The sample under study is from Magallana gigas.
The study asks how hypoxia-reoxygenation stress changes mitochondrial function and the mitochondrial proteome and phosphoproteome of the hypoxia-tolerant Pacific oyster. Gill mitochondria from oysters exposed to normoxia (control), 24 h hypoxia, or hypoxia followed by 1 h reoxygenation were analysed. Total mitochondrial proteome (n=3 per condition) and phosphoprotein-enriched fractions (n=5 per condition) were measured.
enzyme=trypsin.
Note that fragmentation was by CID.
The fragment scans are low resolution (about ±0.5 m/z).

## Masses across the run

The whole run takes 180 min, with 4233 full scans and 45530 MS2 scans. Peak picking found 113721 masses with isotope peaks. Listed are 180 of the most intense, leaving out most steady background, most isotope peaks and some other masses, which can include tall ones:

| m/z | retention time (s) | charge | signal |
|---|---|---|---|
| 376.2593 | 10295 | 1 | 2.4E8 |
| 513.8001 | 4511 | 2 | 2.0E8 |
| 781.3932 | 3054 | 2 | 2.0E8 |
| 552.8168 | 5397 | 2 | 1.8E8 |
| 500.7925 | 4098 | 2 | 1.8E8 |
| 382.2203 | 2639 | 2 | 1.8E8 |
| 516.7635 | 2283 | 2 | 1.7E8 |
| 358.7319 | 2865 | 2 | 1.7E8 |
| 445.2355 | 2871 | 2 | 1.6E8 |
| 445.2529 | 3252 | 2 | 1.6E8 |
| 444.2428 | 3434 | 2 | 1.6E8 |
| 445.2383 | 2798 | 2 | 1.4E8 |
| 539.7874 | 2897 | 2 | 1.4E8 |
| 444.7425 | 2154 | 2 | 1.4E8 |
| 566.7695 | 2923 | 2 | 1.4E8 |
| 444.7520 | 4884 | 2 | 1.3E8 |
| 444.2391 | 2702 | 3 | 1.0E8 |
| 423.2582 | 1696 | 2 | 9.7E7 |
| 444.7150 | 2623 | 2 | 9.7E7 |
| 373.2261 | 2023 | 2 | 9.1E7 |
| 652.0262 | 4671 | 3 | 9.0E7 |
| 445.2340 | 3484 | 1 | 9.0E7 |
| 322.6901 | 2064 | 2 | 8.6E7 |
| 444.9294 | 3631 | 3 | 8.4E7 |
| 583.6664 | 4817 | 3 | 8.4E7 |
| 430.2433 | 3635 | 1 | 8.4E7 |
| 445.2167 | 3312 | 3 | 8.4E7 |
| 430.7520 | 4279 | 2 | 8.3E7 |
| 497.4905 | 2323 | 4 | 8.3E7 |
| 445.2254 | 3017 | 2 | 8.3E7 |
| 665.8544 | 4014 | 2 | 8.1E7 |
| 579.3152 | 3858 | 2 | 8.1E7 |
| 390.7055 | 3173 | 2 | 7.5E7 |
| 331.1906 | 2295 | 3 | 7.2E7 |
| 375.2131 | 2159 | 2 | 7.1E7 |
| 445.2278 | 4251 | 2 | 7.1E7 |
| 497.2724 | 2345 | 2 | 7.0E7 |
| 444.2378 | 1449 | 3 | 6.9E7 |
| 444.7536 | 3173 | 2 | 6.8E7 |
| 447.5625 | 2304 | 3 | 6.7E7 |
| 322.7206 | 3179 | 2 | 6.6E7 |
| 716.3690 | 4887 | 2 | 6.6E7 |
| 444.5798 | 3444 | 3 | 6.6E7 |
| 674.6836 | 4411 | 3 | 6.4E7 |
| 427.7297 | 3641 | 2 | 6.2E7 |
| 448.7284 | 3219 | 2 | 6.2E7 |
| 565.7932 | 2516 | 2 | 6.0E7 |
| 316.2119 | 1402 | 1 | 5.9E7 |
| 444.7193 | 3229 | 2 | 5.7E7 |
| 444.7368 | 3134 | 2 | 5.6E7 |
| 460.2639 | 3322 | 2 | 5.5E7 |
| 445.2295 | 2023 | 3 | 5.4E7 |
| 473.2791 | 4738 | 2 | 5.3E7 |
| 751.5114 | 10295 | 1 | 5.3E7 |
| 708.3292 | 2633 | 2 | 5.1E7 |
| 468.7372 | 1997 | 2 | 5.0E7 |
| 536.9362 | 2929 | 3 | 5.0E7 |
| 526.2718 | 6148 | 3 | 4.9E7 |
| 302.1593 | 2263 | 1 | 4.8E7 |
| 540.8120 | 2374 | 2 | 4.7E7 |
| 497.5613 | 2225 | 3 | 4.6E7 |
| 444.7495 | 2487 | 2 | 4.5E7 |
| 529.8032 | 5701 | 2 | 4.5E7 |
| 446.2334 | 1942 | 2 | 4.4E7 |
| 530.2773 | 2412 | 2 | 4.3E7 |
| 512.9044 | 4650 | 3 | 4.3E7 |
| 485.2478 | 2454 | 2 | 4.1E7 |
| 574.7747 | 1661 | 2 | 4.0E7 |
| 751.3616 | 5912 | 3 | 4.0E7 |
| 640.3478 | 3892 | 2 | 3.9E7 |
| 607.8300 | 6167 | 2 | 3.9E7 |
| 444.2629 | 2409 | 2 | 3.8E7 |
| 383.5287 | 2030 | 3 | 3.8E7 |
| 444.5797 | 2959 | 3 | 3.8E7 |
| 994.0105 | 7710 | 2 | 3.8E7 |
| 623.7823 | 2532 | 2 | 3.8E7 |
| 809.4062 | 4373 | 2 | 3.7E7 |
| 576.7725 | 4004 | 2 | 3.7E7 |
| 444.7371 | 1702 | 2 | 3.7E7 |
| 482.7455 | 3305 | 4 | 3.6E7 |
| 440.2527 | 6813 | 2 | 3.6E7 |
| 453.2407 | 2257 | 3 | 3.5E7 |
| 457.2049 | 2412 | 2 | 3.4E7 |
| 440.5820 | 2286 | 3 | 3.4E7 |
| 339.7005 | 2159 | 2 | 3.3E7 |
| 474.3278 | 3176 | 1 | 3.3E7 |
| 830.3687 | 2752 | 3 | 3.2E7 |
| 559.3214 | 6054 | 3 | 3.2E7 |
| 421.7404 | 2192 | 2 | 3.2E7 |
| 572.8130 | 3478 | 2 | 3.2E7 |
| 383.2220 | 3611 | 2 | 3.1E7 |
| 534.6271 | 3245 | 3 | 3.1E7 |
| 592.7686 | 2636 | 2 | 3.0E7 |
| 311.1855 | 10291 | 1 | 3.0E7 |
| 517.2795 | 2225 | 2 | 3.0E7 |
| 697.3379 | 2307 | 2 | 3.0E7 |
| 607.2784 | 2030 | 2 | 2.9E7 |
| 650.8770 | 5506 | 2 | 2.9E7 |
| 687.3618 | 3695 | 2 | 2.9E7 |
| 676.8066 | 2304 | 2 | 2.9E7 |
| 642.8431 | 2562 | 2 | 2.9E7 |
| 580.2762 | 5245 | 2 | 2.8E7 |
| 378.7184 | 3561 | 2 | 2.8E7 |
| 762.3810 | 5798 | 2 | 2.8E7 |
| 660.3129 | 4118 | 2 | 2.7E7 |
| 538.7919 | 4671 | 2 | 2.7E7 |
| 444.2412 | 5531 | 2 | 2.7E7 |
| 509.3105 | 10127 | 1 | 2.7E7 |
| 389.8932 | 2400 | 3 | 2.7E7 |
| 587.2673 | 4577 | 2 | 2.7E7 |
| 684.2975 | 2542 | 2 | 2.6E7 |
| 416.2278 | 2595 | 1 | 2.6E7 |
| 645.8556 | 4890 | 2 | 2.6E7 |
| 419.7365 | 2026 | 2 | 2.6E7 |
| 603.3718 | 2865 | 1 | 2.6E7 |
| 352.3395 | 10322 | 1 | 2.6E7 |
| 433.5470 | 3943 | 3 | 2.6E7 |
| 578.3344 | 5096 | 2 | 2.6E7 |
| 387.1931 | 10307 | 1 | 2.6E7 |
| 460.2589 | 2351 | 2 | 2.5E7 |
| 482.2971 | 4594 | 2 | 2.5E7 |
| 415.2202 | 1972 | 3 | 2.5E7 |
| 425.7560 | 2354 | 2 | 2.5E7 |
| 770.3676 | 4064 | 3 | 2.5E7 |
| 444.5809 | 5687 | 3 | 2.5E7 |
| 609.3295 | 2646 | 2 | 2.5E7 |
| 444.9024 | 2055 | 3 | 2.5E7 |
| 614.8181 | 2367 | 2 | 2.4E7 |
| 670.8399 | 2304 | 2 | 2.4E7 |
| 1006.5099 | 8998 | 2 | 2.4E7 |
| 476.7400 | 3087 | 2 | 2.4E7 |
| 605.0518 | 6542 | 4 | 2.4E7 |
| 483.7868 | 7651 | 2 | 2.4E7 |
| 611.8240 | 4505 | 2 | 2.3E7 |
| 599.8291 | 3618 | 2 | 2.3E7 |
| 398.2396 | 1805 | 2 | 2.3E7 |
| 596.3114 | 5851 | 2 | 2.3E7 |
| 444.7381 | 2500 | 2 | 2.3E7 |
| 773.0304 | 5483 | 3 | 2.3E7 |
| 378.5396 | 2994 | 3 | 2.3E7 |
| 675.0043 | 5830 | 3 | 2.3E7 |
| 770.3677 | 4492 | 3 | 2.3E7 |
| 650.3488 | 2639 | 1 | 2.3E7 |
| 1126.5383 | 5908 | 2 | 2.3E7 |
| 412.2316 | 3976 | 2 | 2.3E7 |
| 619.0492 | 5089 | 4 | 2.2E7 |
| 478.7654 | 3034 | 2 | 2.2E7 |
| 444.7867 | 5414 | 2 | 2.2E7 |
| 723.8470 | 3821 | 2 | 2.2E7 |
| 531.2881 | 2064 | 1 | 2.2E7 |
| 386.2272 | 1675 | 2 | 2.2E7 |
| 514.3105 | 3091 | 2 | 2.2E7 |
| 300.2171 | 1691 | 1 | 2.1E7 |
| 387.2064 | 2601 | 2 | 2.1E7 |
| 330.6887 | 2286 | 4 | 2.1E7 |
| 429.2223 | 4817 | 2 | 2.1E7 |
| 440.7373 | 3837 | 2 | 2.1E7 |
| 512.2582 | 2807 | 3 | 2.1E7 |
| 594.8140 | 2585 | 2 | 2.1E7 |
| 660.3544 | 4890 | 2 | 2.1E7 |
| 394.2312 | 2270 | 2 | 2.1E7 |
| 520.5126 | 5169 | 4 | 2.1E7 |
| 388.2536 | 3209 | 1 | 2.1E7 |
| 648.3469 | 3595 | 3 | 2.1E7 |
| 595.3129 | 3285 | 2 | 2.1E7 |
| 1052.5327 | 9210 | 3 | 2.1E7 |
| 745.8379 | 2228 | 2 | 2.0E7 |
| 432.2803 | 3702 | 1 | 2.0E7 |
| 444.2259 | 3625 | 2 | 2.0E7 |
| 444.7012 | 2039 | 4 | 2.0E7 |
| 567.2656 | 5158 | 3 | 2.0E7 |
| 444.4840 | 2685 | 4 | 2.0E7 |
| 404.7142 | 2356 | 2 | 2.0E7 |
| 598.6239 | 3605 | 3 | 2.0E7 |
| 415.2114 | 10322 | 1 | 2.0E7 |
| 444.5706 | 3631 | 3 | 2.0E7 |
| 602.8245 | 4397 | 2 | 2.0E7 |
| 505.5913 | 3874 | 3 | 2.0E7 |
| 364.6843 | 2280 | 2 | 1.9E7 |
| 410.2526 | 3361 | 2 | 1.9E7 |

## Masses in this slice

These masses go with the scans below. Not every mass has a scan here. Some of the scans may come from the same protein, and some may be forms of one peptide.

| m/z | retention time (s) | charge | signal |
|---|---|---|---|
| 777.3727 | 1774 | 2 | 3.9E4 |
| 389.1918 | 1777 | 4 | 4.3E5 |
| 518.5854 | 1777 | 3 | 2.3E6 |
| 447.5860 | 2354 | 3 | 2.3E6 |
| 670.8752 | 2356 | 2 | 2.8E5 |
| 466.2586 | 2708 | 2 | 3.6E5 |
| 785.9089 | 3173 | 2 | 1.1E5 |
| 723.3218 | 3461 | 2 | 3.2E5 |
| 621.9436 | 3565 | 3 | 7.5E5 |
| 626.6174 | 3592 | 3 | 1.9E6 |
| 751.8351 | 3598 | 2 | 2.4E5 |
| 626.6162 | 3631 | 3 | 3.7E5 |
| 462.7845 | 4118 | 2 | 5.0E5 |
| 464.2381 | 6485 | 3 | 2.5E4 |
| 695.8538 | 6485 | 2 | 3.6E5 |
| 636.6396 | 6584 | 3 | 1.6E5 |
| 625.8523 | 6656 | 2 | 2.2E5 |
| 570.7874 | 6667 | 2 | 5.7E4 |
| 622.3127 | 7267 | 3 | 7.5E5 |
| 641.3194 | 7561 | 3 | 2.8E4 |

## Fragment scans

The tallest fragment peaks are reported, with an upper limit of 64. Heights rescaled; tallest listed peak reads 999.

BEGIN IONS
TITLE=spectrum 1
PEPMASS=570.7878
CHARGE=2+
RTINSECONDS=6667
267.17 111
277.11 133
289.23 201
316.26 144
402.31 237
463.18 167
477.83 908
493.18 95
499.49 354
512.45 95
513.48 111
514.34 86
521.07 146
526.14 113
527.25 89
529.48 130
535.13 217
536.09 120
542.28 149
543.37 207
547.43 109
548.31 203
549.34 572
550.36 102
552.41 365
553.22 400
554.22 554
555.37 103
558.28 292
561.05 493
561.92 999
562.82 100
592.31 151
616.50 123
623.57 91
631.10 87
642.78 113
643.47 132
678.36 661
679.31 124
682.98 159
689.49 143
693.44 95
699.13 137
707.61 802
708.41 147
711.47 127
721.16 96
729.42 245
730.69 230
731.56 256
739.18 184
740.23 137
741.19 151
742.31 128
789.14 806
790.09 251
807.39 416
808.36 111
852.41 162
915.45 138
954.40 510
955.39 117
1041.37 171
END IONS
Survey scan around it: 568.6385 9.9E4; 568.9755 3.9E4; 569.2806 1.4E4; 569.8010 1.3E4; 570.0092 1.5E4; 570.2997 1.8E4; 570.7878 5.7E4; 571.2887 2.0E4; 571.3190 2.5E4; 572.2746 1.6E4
Fragment annotation: y2 at 289.23 | y3 at 402.31 | y4 at 549.34 | y5 at 678.36 | y6 at 807.39 | y7 at 954.40 | y7^2+ at 477.83 | y8 at 1041.37 | b4 at 463.18 | b5 at 592.31 | b6 at 739.18 | b7 at 852.41 | b3-18 at 316.26 | precursor-18^2+ at 561.92 | y4 M+1 at 550.36 | y5 M+1 at 679.31 | y6 M+1 at 808.36 | y7 M+1 at 955.39
Best match: VSFEEFLNR
Estimated probability: 0.99
Alternatives: none

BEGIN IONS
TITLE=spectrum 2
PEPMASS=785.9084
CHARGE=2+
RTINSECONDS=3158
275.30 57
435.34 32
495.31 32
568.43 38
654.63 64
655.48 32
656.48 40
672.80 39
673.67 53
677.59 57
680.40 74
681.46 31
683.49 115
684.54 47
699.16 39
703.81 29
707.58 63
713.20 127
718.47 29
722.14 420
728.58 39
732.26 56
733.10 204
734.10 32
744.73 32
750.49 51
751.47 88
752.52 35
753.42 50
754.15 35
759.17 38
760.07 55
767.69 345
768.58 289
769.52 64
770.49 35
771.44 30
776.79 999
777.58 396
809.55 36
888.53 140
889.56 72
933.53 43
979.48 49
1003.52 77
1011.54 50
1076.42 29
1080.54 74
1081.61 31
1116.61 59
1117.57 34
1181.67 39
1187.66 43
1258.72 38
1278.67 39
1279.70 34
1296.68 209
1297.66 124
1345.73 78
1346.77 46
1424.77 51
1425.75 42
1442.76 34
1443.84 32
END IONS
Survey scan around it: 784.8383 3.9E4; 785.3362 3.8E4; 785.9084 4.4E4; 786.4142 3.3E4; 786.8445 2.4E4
Fragment annotation: y2 at 275.30 | y7 at 888.53 | y8 at 1003.52 | y9 at 1116.61 | y10 at 1187.66 | y11 at 1258.72 | y12 at 1345.73 | y13 at 1442.76 | y13^2+ at 722.14 | b6 at 568.43 | b7 at 683.49 | b8 at 770.49 | b9 at 933.53 | b10 at 1080.54 | b11 at 1181.67 | b12 at 1296.68 | b8-17 at 753.42 | b12-18 at 1278.67 | b13^2+ or y13-18^2+ at 713.20 | precursor-18^2+ at 776.79 | b7 M+1 at 684.54 | y7 M+1 at 889.56 | b10 M+1 at 1081.61 | y9 M+1 at 1117.57 | b12 M+1 at 1297.66 | y12 M+1 at 1346.77 | y13 M+1 at 1443.84
Best match: KPSAALDSYFTDKK
Estimated probability: 0.99
Alternatives: none

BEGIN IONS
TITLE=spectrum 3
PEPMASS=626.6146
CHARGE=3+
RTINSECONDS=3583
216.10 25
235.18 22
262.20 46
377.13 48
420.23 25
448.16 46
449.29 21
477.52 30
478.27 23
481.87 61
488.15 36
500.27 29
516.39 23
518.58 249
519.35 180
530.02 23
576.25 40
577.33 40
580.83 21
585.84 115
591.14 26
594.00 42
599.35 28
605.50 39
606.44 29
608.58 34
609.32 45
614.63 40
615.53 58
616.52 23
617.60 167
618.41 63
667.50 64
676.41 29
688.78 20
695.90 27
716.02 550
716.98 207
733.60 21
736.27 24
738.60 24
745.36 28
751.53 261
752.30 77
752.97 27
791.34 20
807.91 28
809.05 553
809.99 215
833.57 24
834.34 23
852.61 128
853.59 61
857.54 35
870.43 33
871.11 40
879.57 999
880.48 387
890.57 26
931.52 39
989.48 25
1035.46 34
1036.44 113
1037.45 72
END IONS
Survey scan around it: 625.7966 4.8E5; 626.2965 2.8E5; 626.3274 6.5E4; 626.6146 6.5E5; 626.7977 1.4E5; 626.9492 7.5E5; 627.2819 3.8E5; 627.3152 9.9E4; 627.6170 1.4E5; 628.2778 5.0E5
Fragment annotation: y6 at 745.36 | y7 at 931.52 | y11^2+ at 667.50 | y12^2+ at 716.02 | y13^2+ at 751.53 | y14^2+ at 809.05 | y15^2+ at 852.61 | b2 at 262.20 | b3 at 377.13 | b4 at 448.16 | b12^2+ at 695.90
Best match: C[+71.0371]SDAPGC[+57.0215]GKWEQPMIK
Estimated probability: 0.90
Alternatives: none

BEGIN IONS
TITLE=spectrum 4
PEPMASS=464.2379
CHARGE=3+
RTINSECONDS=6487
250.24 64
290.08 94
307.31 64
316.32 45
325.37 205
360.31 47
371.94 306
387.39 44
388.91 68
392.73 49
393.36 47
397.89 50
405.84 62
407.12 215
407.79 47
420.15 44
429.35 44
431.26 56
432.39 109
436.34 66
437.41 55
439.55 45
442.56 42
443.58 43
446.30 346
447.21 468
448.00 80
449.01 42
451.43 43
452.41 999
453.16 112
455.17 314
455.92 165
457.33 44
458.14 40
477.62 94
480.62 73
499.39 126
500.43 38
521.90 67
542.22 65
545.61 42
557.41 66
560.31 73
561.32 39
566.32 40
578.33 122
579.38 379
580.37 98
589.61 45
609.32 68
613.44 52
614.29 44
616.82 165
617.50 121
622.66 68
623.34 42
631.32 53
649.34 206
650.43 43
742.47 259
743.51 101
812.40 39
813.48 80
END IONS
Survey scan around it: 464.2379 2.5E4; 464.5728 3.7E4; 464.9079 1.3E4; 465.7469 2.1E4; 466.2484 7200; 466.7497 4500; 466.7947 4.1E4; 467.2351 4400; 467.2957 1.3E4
Fragment annotation: y4 at 432.39 | y5 at 579.38 | y6 at 742.47 | y6^2+ at 371.94 | y7 at 813.48 | y12^2+ at 616.82 | b6 at 431.26 | b7 at 578.33 | b8 at 649.34 | b8^2+ at 325.37 | b9 at 812.40 | b7-18 at 560.31 | b7^2+ or y5^2+ at 290.08 | b9^2+ or y7^2+ at 407.12 | y5 M+1 at 580.37 | b8 M+1 at 650.43 | y6 M+1 at 743.51
Best match: ASSGGAFAYFTALK
Estimated probability: 0.99
Alternatives: none

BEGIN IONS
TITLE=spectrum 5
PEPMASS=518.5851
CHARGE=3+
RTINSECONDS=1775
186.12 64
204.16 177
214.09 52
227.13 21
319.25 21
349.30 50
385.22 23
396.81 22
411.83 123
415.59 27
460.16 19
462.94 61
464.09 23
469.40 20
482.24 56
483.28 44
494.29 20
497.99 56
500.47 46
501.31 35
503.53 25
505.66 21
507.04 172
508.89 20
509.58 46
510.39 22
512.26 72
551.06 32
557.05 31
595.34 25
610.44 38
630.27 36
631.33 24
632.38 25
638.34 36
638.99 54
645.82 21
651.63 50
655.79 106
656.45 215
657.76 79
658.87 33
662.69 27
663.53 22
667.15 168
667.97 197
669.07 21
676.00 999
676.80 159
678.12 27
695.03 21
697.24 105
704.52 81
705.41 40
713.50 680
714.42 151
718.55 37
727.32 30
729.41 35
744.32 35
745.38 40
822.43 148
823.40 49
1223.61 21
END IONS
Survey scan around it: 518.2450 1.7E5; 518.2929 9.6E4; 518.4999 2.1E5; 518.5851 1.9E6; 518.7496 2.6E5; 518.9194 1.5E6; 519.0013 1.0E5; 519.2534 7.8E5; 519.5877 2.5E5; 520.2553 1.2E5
Fragment annotation: y2 at 204.16 | y3 at 319.25 | y4 at 482.24 | y5 at 610.44 | y6 at 697.24 | y8^2+ at 462.94 | y12^2+ at 655.79 | y13^2+ at 713.50 | b6 at 630.27 | b7 at 744.32 | b12^2+ at 676.00 | y2-18 at 186.12 | b2-17 at 227.13 | b13^2+ or y13-18^2+ at 704.52
Best match: KDGAEENLSKYDGK
Estimated probability: 0.99
Alternatives: none

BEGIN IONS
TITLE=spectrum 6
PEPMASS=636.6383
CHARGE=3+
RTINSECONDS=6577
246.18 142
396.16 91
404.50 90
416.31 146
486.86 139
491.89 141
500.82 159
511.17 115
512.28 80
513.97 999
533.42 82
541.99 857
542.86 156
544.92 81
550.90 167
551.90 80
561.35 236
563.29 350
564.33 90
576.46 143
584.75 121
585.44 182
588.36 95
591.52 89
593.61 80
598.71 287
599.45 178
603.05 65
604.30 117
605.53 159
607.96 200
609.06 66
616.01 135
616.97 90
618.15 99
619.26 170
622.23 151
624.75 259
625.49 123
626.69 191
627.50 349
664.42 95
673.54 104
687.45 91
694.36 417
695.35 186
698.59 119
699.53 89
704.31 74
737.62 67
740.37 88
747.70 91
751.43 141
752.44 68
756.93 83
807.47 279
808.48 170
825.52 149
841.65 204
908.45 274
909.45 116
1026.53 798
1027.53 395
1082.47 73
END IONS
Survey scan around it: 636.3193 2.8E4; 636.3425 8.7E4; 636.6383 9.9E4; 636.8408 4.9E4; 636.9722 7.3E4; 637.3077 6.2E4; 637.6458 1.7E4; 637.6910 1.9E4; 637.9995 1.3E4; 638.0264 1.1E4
Fragment annotation: y4 at 416.31 | y5 at 563.29 | y6 at 694.36 | y7 at 807.47 | y8 at 908.45 | y10^2+ at 584.75 | y13^2+ at 756.93 | y14^2+ at 825.52 | b3 at 396.16 | b4 at 511.17 | b6 at 740.37 | b8^2+ at 500.82 | b10^2+ at 607.96 | b11^2+ at 673.54 | b5-17 at 622.23 | y5 M+1 at 564.33 | y6 M+1 at 695.35 | y7 M+1 at 808.48 | y8 M+1 at 909.45
Best match: [-17.0265]-QFHDKTPYTIMFGPDK
Estimated probability: 0.99
Alternatives: none

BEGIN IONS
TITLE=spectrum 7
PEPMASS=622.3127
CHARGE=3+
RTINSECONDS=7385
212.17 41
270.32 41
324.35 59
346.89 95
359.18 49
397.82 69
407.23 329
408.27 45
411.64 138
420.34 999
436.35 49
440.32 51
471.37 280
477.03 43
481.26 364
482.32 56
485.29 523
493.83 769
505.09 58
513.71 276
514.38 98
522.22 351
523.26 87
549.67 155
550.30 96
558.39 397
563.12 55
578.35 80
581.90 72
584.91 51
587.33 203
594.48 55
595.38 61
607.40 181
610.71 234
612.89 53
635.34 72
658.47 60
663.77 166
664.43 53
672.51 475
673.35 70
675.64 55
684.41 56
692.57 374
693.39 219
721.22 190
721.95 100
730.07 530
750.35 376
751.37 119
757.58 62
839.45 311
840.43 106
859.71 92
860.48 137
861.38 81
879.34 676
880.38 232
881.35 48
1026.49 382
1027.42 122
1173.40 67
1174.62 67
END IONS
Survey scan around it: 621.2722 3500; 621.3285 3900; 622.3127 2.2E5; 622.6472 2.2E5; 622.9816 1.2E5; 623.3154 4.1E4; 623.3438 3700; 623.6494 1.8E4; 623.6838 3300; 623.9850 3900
Fragment annotation: y3 at 407.23 | y4 at 522.22 | y5 at 635.34 | y6 at 750.35 | y7 at 879.34 | y7^2+ at 440.32 | y8 at 1026.49 | y8^2+ at 513.71 | y9 at 1173.40 | y9^2+ at 587.33 | b2 at 270.32 | b4 at 481.26 | b5 at 578.35 | b6^2+ at 346.89 | b7 at 839.45 | b7^2+ at 420.34 | b8^2+ at 493.83 | b9^2+ at 558.39 | b11^2+ at 672.51 | b12^2+ at 730.07 | a5 at 550.30 | a6 at 664.43 | y11^2+ or b6 at 692.57 | y3 M+1 at 408.27 | b4 M+1 at 482.32 | y4 M+1 at 523.26 | y6 M+1 at 751.37 | b7 M+1 at 840.43 | y7 M+1 at 880.38 | y8 M+1 at 1027.42
Best match: RIPNPNFFEDLDPYK
Estimated probability: 0.99
Alternatives: none

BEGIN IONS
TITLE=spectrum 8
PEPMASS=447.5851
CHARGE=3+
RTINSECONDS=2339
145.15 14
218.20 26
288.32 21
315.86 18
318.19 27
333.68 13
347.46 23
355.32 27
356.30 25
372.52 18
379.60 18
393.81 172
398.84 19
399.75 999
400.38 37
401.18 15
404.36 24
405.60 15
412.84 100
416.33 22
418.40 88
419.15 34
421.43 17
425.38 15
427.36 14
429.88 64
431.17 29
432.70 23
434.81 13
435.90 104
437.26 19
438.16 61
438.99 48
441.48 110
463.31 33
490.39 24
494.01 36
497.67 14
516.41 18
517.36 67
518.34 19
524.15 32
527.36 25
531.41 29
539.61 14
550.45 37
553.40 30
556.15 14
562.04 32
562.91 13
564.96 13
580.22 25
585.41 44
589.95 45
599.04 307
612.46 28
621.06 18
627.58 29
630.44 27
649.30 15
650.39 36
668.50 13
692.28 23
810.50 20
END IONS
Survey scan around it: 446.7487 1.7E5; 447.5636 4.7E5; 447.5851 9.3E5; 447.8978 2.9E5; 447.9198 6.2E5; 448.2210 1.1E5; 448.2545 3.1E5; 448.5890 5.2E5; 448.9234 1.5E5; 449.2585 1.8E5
Fragment annotation: y2 at 218.20 | y4 at 418.40 | y5 at 531.41 | y8^2+ at 429.88 | y9^2+ at 494.01 | y10^2+ at 550.45 | y11^2+ at 599.04 | y11^3+ at 399.75 | y12^2+ at 627.58 | b6 at 580.22 | b8 at 810.50 | y11-18^3+ at 393.81 | y12-18^3+ at 412.84 | precursor-18^3+ at 441.48
Best match: SGPIKPETLAEAK
Estimated probability: 0.99
Alternatives: none

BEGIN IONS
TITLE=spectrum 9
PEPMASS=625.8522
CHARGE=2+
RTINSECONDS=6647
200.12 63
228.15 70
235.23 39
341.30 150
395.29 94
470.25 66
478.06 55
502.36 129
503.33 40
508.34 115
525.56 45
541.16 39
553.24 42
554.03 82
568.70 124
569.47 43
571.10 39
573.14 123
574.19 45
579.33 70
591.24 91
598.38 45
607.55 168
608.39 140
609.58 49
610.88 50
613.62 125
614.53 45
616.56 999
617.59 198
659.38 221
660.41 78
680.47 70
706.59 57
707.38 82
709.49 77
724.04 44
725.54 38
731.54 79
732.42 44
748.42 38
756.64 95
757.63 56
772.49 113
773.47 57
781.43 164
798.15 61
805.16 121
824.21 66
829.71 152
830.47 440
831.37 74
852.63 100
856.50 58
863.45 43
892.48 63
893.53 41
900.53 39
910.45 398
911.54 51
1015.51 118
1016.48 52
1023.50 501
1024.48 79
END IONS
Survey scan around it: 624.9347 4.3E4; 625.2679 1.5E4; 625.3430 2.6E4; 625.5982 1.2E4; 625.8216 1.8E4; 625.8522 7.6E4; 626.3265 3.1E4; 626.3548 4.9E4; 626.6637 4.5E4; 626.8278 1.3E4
Fragment annotation: y3 at 395.29 | y4 at 508.34 | y5 at 579.33 | y6 at 680.47 | y7 at 781.43 | y8 at 910.45 | y9 at 1023.50 | y10^2+ at 568.70 | b2 at 228.15 | b3 at 341.30 | b4 at 470.25 | b8 at 856.50 | y8-18 at 892.48 | b5-18 at 553.24 | b7-18 at 725.54 | a2 at 200.12 | precursor-18^2+ at 616.56 | y8 M+1 at 911.54 | y9 M+1 at 1024.48
Best match: NLLETTALFTK
Estimated probability: 0.99
Alternatives: none

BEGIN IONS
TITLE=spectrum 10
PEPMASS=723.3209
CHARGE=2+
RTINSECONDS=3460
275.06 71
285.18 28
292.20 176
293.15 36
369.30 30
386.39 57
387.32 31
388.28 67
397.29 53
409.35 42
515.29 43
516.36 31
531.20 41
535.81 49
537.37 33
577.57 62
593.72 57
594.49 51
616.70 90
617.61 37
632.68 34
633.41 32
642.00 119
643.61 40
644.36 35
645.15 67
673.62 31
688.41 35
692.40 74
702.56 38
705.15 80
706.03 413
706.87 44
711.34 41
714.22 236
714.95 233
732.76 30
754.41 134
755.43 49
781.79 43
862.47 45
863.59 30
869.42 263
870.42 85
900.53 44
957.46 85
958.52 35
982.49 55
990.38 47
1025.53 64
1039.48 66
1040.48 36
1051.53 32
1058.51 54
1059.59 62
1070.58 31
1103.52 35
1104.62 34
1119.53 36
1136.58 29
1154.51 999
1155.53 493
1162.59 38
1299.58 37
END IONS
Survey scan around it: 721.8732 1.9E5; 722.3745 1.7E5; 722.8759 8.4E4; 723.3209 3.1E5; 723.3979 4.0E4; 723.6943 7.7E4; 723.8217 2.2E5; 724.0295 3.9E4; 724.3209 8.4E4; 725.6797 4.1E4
Fragment annotation: y3 at 409.35 | y5 at 537.37 | y7 at 754.41 | y8 at 869.42 | y9 at 982.49 | y10 at 1039.48 | y11 at 1154.51 | y12^2+ at 642.00 | b2 at 292.20 | b6 at 692.40 | b12 at 1299.58 | y11-18 at 1136.58 | b2-17 at 275.06 | precursor-18^2+ at 714.22 | y7 M+1 at 755.43 | y8 M+1 at 870.42 | y10 M+1 at 1040.48 | y11 M+1 at 1155.53
Best match: YQDGIDC[+57.0215]GGAYVK
Estimated probability: 0.99
Alternatives: none

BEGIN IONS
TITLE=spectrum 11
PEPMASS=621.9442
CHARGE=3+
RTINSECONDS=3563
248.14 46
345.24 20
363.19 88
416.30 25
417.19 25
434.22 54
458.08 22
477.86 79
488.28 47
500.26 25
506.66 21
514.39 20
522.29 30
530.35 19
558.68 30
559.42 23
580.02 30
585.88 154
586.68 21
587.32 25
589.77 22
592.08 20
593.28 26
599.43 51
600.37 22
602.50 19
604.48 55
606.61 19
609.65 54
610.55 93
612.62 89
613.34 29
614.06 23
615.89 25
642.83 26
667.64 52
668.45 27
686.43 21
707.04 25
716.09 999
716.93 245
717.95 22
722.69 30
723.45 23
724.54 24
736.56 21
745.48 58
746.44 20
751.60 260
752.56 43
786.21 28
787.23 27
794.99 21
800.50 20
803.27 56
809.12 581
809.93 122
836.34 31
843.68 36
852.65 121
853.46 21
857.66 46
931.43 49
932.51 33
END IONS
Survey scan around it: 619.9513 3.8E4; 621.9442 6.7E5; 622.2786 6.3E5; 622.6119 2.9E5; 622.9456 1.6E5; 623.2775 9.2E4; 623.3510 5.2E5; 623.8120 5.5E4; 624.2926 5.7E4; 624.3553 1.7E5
Against scan 3, the neutral mass is about 14.01 Da lighter. The peaks in common include scan 3's y6, y12^2+, y13^2+, y14^2+ and y15^2+. Moved by the same mass: that scan's b2 to 248.14, b3 to 363.19, b4 to 434.22.
Fragment annotation: y4 at 488.28 | y6 at 745.48 | y12^2+ at 716.09 | y13^2+ at 751.60 | y14^2+ at 809.12 | y15^2+ at 852.65 | b2 at 248.14 | b3 at 363.19 | b4 at 434.22 | y5-17 at 599.43 | y5-17 M+1 at 600.37 | y6 M+1 at 746.44
Best match: C[+57.0215]SDAPGC[+57.0215]GKWEQPMIK
Estimated probability: 0.99
Alternatives: none

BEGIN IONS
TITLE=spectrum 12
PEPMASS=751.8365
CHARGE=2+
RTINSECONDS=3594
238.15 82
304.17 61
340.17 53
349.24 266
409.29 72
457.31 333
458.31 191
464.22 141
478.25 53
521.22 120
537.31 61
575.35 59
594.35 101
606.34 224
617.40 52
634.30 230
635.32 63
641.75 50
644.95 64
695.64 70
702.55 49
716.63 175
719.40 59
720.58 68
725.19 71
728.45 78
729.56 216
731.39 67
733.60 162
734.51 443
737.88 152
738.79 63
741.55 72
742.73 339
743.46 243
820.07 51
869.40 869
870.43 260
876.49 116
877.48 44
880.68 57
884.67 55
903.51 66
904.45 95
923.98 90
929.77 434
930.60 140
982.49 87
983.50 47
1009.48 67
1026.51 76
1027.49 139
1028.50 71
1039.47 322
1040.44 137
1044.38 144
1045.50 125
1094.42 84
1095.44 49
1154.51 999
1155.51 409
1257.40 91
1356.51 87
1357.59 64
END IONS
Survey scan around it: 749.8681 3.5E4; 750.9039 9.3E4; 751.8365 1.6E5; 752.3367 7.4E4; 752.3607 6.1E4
Compared with scan 10, the neutral mass is about 57.03 Da heavier. Recurring here: scan 10's y3, y5, y8, y9, y10, y11 and y12^2+. Shifted by that mass: that scan's b2 to 349.24, b12 to 1356.51.
Fragment annotation: y3 at 409.29 | y5 at 537.31 | y6 at 594.35 | y8 at 869.40 | y9 at 982.49 | y10 at 1039.47 | y11 at 1154.51 | y12^2+ at 641.75 | b2 at 349.24 | b3 at 464.22 | b4 at 521.22 | b5 at 634.30 | b10 at 1094.42 | b11 at 1257.40 | b12 at 1356.51 | b5-17 at 617.40 | b6-18 at 731.39 | a5 at 606.34 | precursor-18^2+ at 742.73 | b5 M+1 at 635.32 | y8 M+1 at 870.43 | y9 M+1 at 983.50 | y10 M+1 at 1040.44 | b10 M+1 at 1095.44 | y11 M+1 at 1155.51 | b12 M+1 at 1357.59
Best match: [+57.0215]-YQDGIDC[+57.0215]GGAYVK
Estimated probability: 0.85
Alternatives: none

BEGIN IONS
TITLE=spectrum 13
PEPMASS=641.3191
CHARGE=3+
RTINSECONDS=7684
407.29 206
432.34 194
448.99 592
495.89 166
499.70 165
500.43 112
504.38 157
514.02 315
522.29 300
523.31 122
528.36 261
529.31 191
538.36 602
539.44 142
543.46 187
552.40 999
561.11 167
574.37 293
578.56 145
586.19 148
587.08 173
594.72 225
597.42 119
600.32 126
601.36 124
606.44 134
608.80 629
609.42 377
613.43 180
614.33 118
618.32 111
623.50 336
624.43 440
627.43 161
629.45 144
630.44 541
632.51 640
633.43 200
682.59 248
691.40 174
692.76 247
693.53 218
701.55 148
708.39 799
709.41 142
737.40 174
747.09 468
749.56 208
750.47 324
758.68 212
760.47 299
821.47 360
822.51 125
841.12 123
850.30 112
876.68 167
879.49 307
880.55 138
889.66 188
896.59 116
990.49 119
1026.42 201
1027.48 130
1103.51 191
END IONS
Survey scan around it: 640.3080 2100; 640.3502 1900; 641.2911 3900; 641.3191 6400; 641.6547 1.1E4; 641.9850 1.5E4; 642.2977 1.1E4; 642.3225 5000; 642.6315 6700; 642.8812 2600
Relative to scan 7, this peptide measures about 57.02 Da heavier. Shared peaks include scan 7's y3, y4, y6, y7 and y8^2+. Moved by the same mass, divided by the ion's charge: scan 7's b4 to 538.36, b7 to 896.59, b7^2+ to 448.99, b9^2+ to 587.08, b12^2+ to 758.68.
Fragment annotation: y3 at 407.29 | y4 at 522.29 | y6 at 750.47 | y7 at 879.49 | y8^2+ at 514.02 | b4 at 538.36 | b7 at 896.59 | b7^2+ at 448.99 | b9^2+ at 587.08 | b12^2+ at 758.68 | b6 or b12-18^2+ at 749.56 | y4 M+1 at 523.31 | b4 M+1 at 539.44 | y7 M+1 at 880.55
Best match: [+57.0215]-RIPNPNFFEDLDPYK
Estimated probability: 0.70
Alternatives: none

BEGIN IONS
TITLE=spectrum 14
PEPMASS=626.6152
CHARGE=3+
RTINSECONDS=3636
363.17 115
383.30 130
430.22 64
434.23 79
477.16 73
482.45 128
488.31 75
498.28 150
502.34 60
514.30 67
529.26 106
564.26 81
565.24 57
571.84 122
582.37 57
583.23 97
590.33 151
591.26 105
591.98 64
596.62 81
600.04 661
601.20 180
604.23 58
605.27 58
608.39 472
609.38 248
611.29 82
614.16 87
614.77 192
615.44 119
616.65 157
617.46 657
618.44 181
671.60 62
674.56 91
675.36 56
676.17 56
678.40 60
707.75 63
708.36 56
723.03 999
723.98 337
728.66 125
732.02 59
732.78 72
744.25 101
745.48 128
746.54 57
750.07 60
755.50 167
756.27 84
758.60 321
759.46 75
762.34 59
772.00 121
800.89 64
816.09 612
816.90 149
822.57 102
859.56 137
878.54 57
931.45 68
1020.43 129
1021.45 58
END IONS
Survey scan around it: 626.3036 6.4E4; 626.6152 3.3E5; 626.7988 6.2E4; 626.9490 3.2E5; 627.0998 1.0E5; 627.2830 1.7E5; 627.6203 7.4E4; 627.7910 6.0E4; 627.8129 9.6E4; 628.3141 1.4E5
Relative to scan 11, this peptide measures about 14.01 Da heavier. The peaks in common include scan 11's b3, b4, y4 and y6. Shifted by that mass, divided by the ion's charge: that scan's y12^2+ to 723.03, y13^2+ to 758.60, y14^2+ to 816.09, y15^2+ to 859.56.
Fragment annotation: y4 at 488.31 | y6 at 745.48 | y7 at 931.45 | y11^2+ at 674.56 | y12^2+ at 723.03 | y12^3+ at 482.45 | y13^2+ at 758.60 | y14^2+ at 816.09 | y15^2+ at 859.56 | b3 at 363.17 | b4 at 434.23 | b13^2+ at 744.25 | y6 M+1 at 746.54
Best match: C[+57.0215]SDAPGC[+57.0215]GK[+14.0157]WEQPMIK
Estimated probability: 0.70
Alternatives: C[+57.0215]SDAPGC[+57.0215]GKWE[+14.0157]QPMIK (0.10)

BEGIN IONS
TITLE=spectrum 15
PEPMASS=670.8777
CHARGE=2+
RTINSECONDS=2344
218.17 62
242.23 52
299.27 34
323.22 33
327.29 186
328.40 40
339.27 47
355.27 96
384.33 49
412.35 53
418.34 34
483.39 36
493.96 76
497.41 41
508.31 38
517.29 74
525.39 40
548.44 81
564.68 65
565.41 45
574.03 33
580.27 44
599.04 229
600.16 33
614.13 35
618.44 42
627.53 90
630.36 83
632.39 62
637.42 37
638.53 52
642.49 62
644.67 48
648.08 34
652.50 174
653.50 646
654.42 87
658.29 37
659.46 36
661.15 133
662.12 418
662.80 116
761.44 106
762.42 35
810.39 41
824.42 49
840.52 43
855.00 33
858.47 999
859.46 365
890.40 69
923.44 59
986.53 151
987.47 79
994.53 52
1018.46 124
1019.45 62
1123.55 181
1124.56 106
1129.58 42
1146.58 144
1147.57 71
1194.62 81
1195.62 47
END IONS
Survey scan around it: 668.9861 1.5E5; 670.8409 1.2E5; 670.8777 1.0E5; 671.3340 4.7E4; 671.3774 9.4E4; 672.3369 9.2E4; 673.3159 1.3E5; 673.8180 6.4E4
The same neutral mass as scan 8, in a different charge state and at about the same time. Shared peaks include scan 8's b6, b8, y2, y4, y9^2+, y11^2+ and y12^2+.
Fragment annotation: y2 at 218.17 | y4 at 418.34 | y6 at 632.39 | y7 at 761.44 | y8 at 858.47 | y9 at 986.53 | y9^2+ at 493.96 | y11^2+ at 599.04 | y12^2+ at 627.53 | b3 at 242.23 | b4 at 355.27 | b5 at 483.39 | b6 at 580.27 | b8 at 810.39 | b9 at 923.44 | b10 at 994.53 | b11 at 1123.55 | b12 at 1194.62 | y8-18 at 840.52 | a4 at 327.29 | precursor-18^2+ at 662.12 | y7 M+1 at 762.42 | y8 M+1 at 859.46 | y9 M+1 at 987.47 | b11 M+1 at 1124.56 | b12 M+1 at 1195.62
Best match: SGPIKPETLAEAK
Estimated probability: 0.99
Alternatives: none

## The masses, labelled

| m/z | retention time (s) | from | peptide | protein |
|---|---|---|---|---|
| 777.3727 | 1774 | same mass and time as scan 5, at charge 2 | KDGAEENLSKYDGK | Calnexin (A0A8W8L8I4) |
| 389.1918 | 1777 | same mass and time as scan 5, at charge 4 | KDGAEENLSKYDGK | Calnexin (A0A8W8L8I4) |
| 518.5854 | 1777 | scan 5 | KDGAEENLSKYDGK | Calnexin (A0A8W8L8I4) |
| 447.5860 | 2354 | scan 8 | SGPIKPETLAEAK | Calnexin (A0A8W8L8I4) |
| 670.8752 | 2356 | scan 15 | SGPIKPETLAEAK | Calnexin (A0A8W8L8I4) |
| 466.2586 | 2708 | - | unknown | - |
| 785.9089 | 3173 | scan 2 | KPSAALDSYFTDKK | Calnexin (A0A8W8L8I4) |
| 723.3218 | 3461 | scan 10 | YQDGIDC[+57.0215]GGAYVK | Calnexin (A0A8W8L8I4) |
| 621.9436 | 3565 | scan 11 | C[+57.0215]SDAPGC[+57.0215]GKWEQPMIK | Calnexin (A0A8W8L8I4) |
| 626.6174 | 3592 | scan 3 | C[+71.0371]SDAPGC[+57.0215]GKWEQPMIK | Calnexin (A0A8W8L8I4) |
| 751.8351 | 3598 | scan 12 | [+57.0215]-YQDGIDC[+57.0215]GGAYVK | Calnexin (A0A8W8L8I4) |
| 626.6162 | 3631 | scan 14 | C[+57.0215]SDAPGC[+57.0215]GK[+14.0157]WEQPMIK (uncertain) | Calnexin (A0A8W8L8I4), if the peptide is right |
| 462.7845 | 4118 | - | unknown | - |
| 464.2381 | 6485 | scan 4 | ASSGGAFAYFTALK | a variant or close relative of Calnexin (A0A8W8L8I4) |
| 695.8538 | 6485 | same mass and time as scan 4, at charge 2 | ASSGGAFAYFTALK | a variant or close relative of Calnexin (A0A8W8L8I4) |
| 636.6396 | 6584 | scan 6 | [-17.0265]-QFHDKTPYTIMFGPDK | Calnexin (A0A8W8L8I4) |
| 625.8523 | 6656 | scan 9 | NLLETTALFTK | Band 7 domain-containing protein (A0A8W8KEJ0) |
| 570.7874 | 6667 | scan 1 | VSFEEFLNR | Band 7 domain-containing protein (A0A8W8KEJ0) |
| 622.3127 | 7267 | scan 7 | RIPNPNFFEDLDPYK | Calnexin (A0A8W8L8I4) |
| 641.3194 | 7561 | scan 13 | [+57.0215]-RIPNPNFFEDLDPYK (uncertain) | Calnexin (A0A8W8L8I4), if the peptide is right |

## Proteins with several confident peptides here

- Scans 1 and 9: 2 peptides of Band 7 domain-containing protein (A0A8W8KEJ0, Magallana gigas). These scans cover residues 216-224 and 336-346 of its 402 residues.
- Scans 2, 3, 4, 5, 6, 7, 8, 10, 11, 12 and 15: 8 peptides of Calnexin (A0A8W8L8I4, Magallana gigas) or of its close relatives. Scans 13 and 14 may belong here too.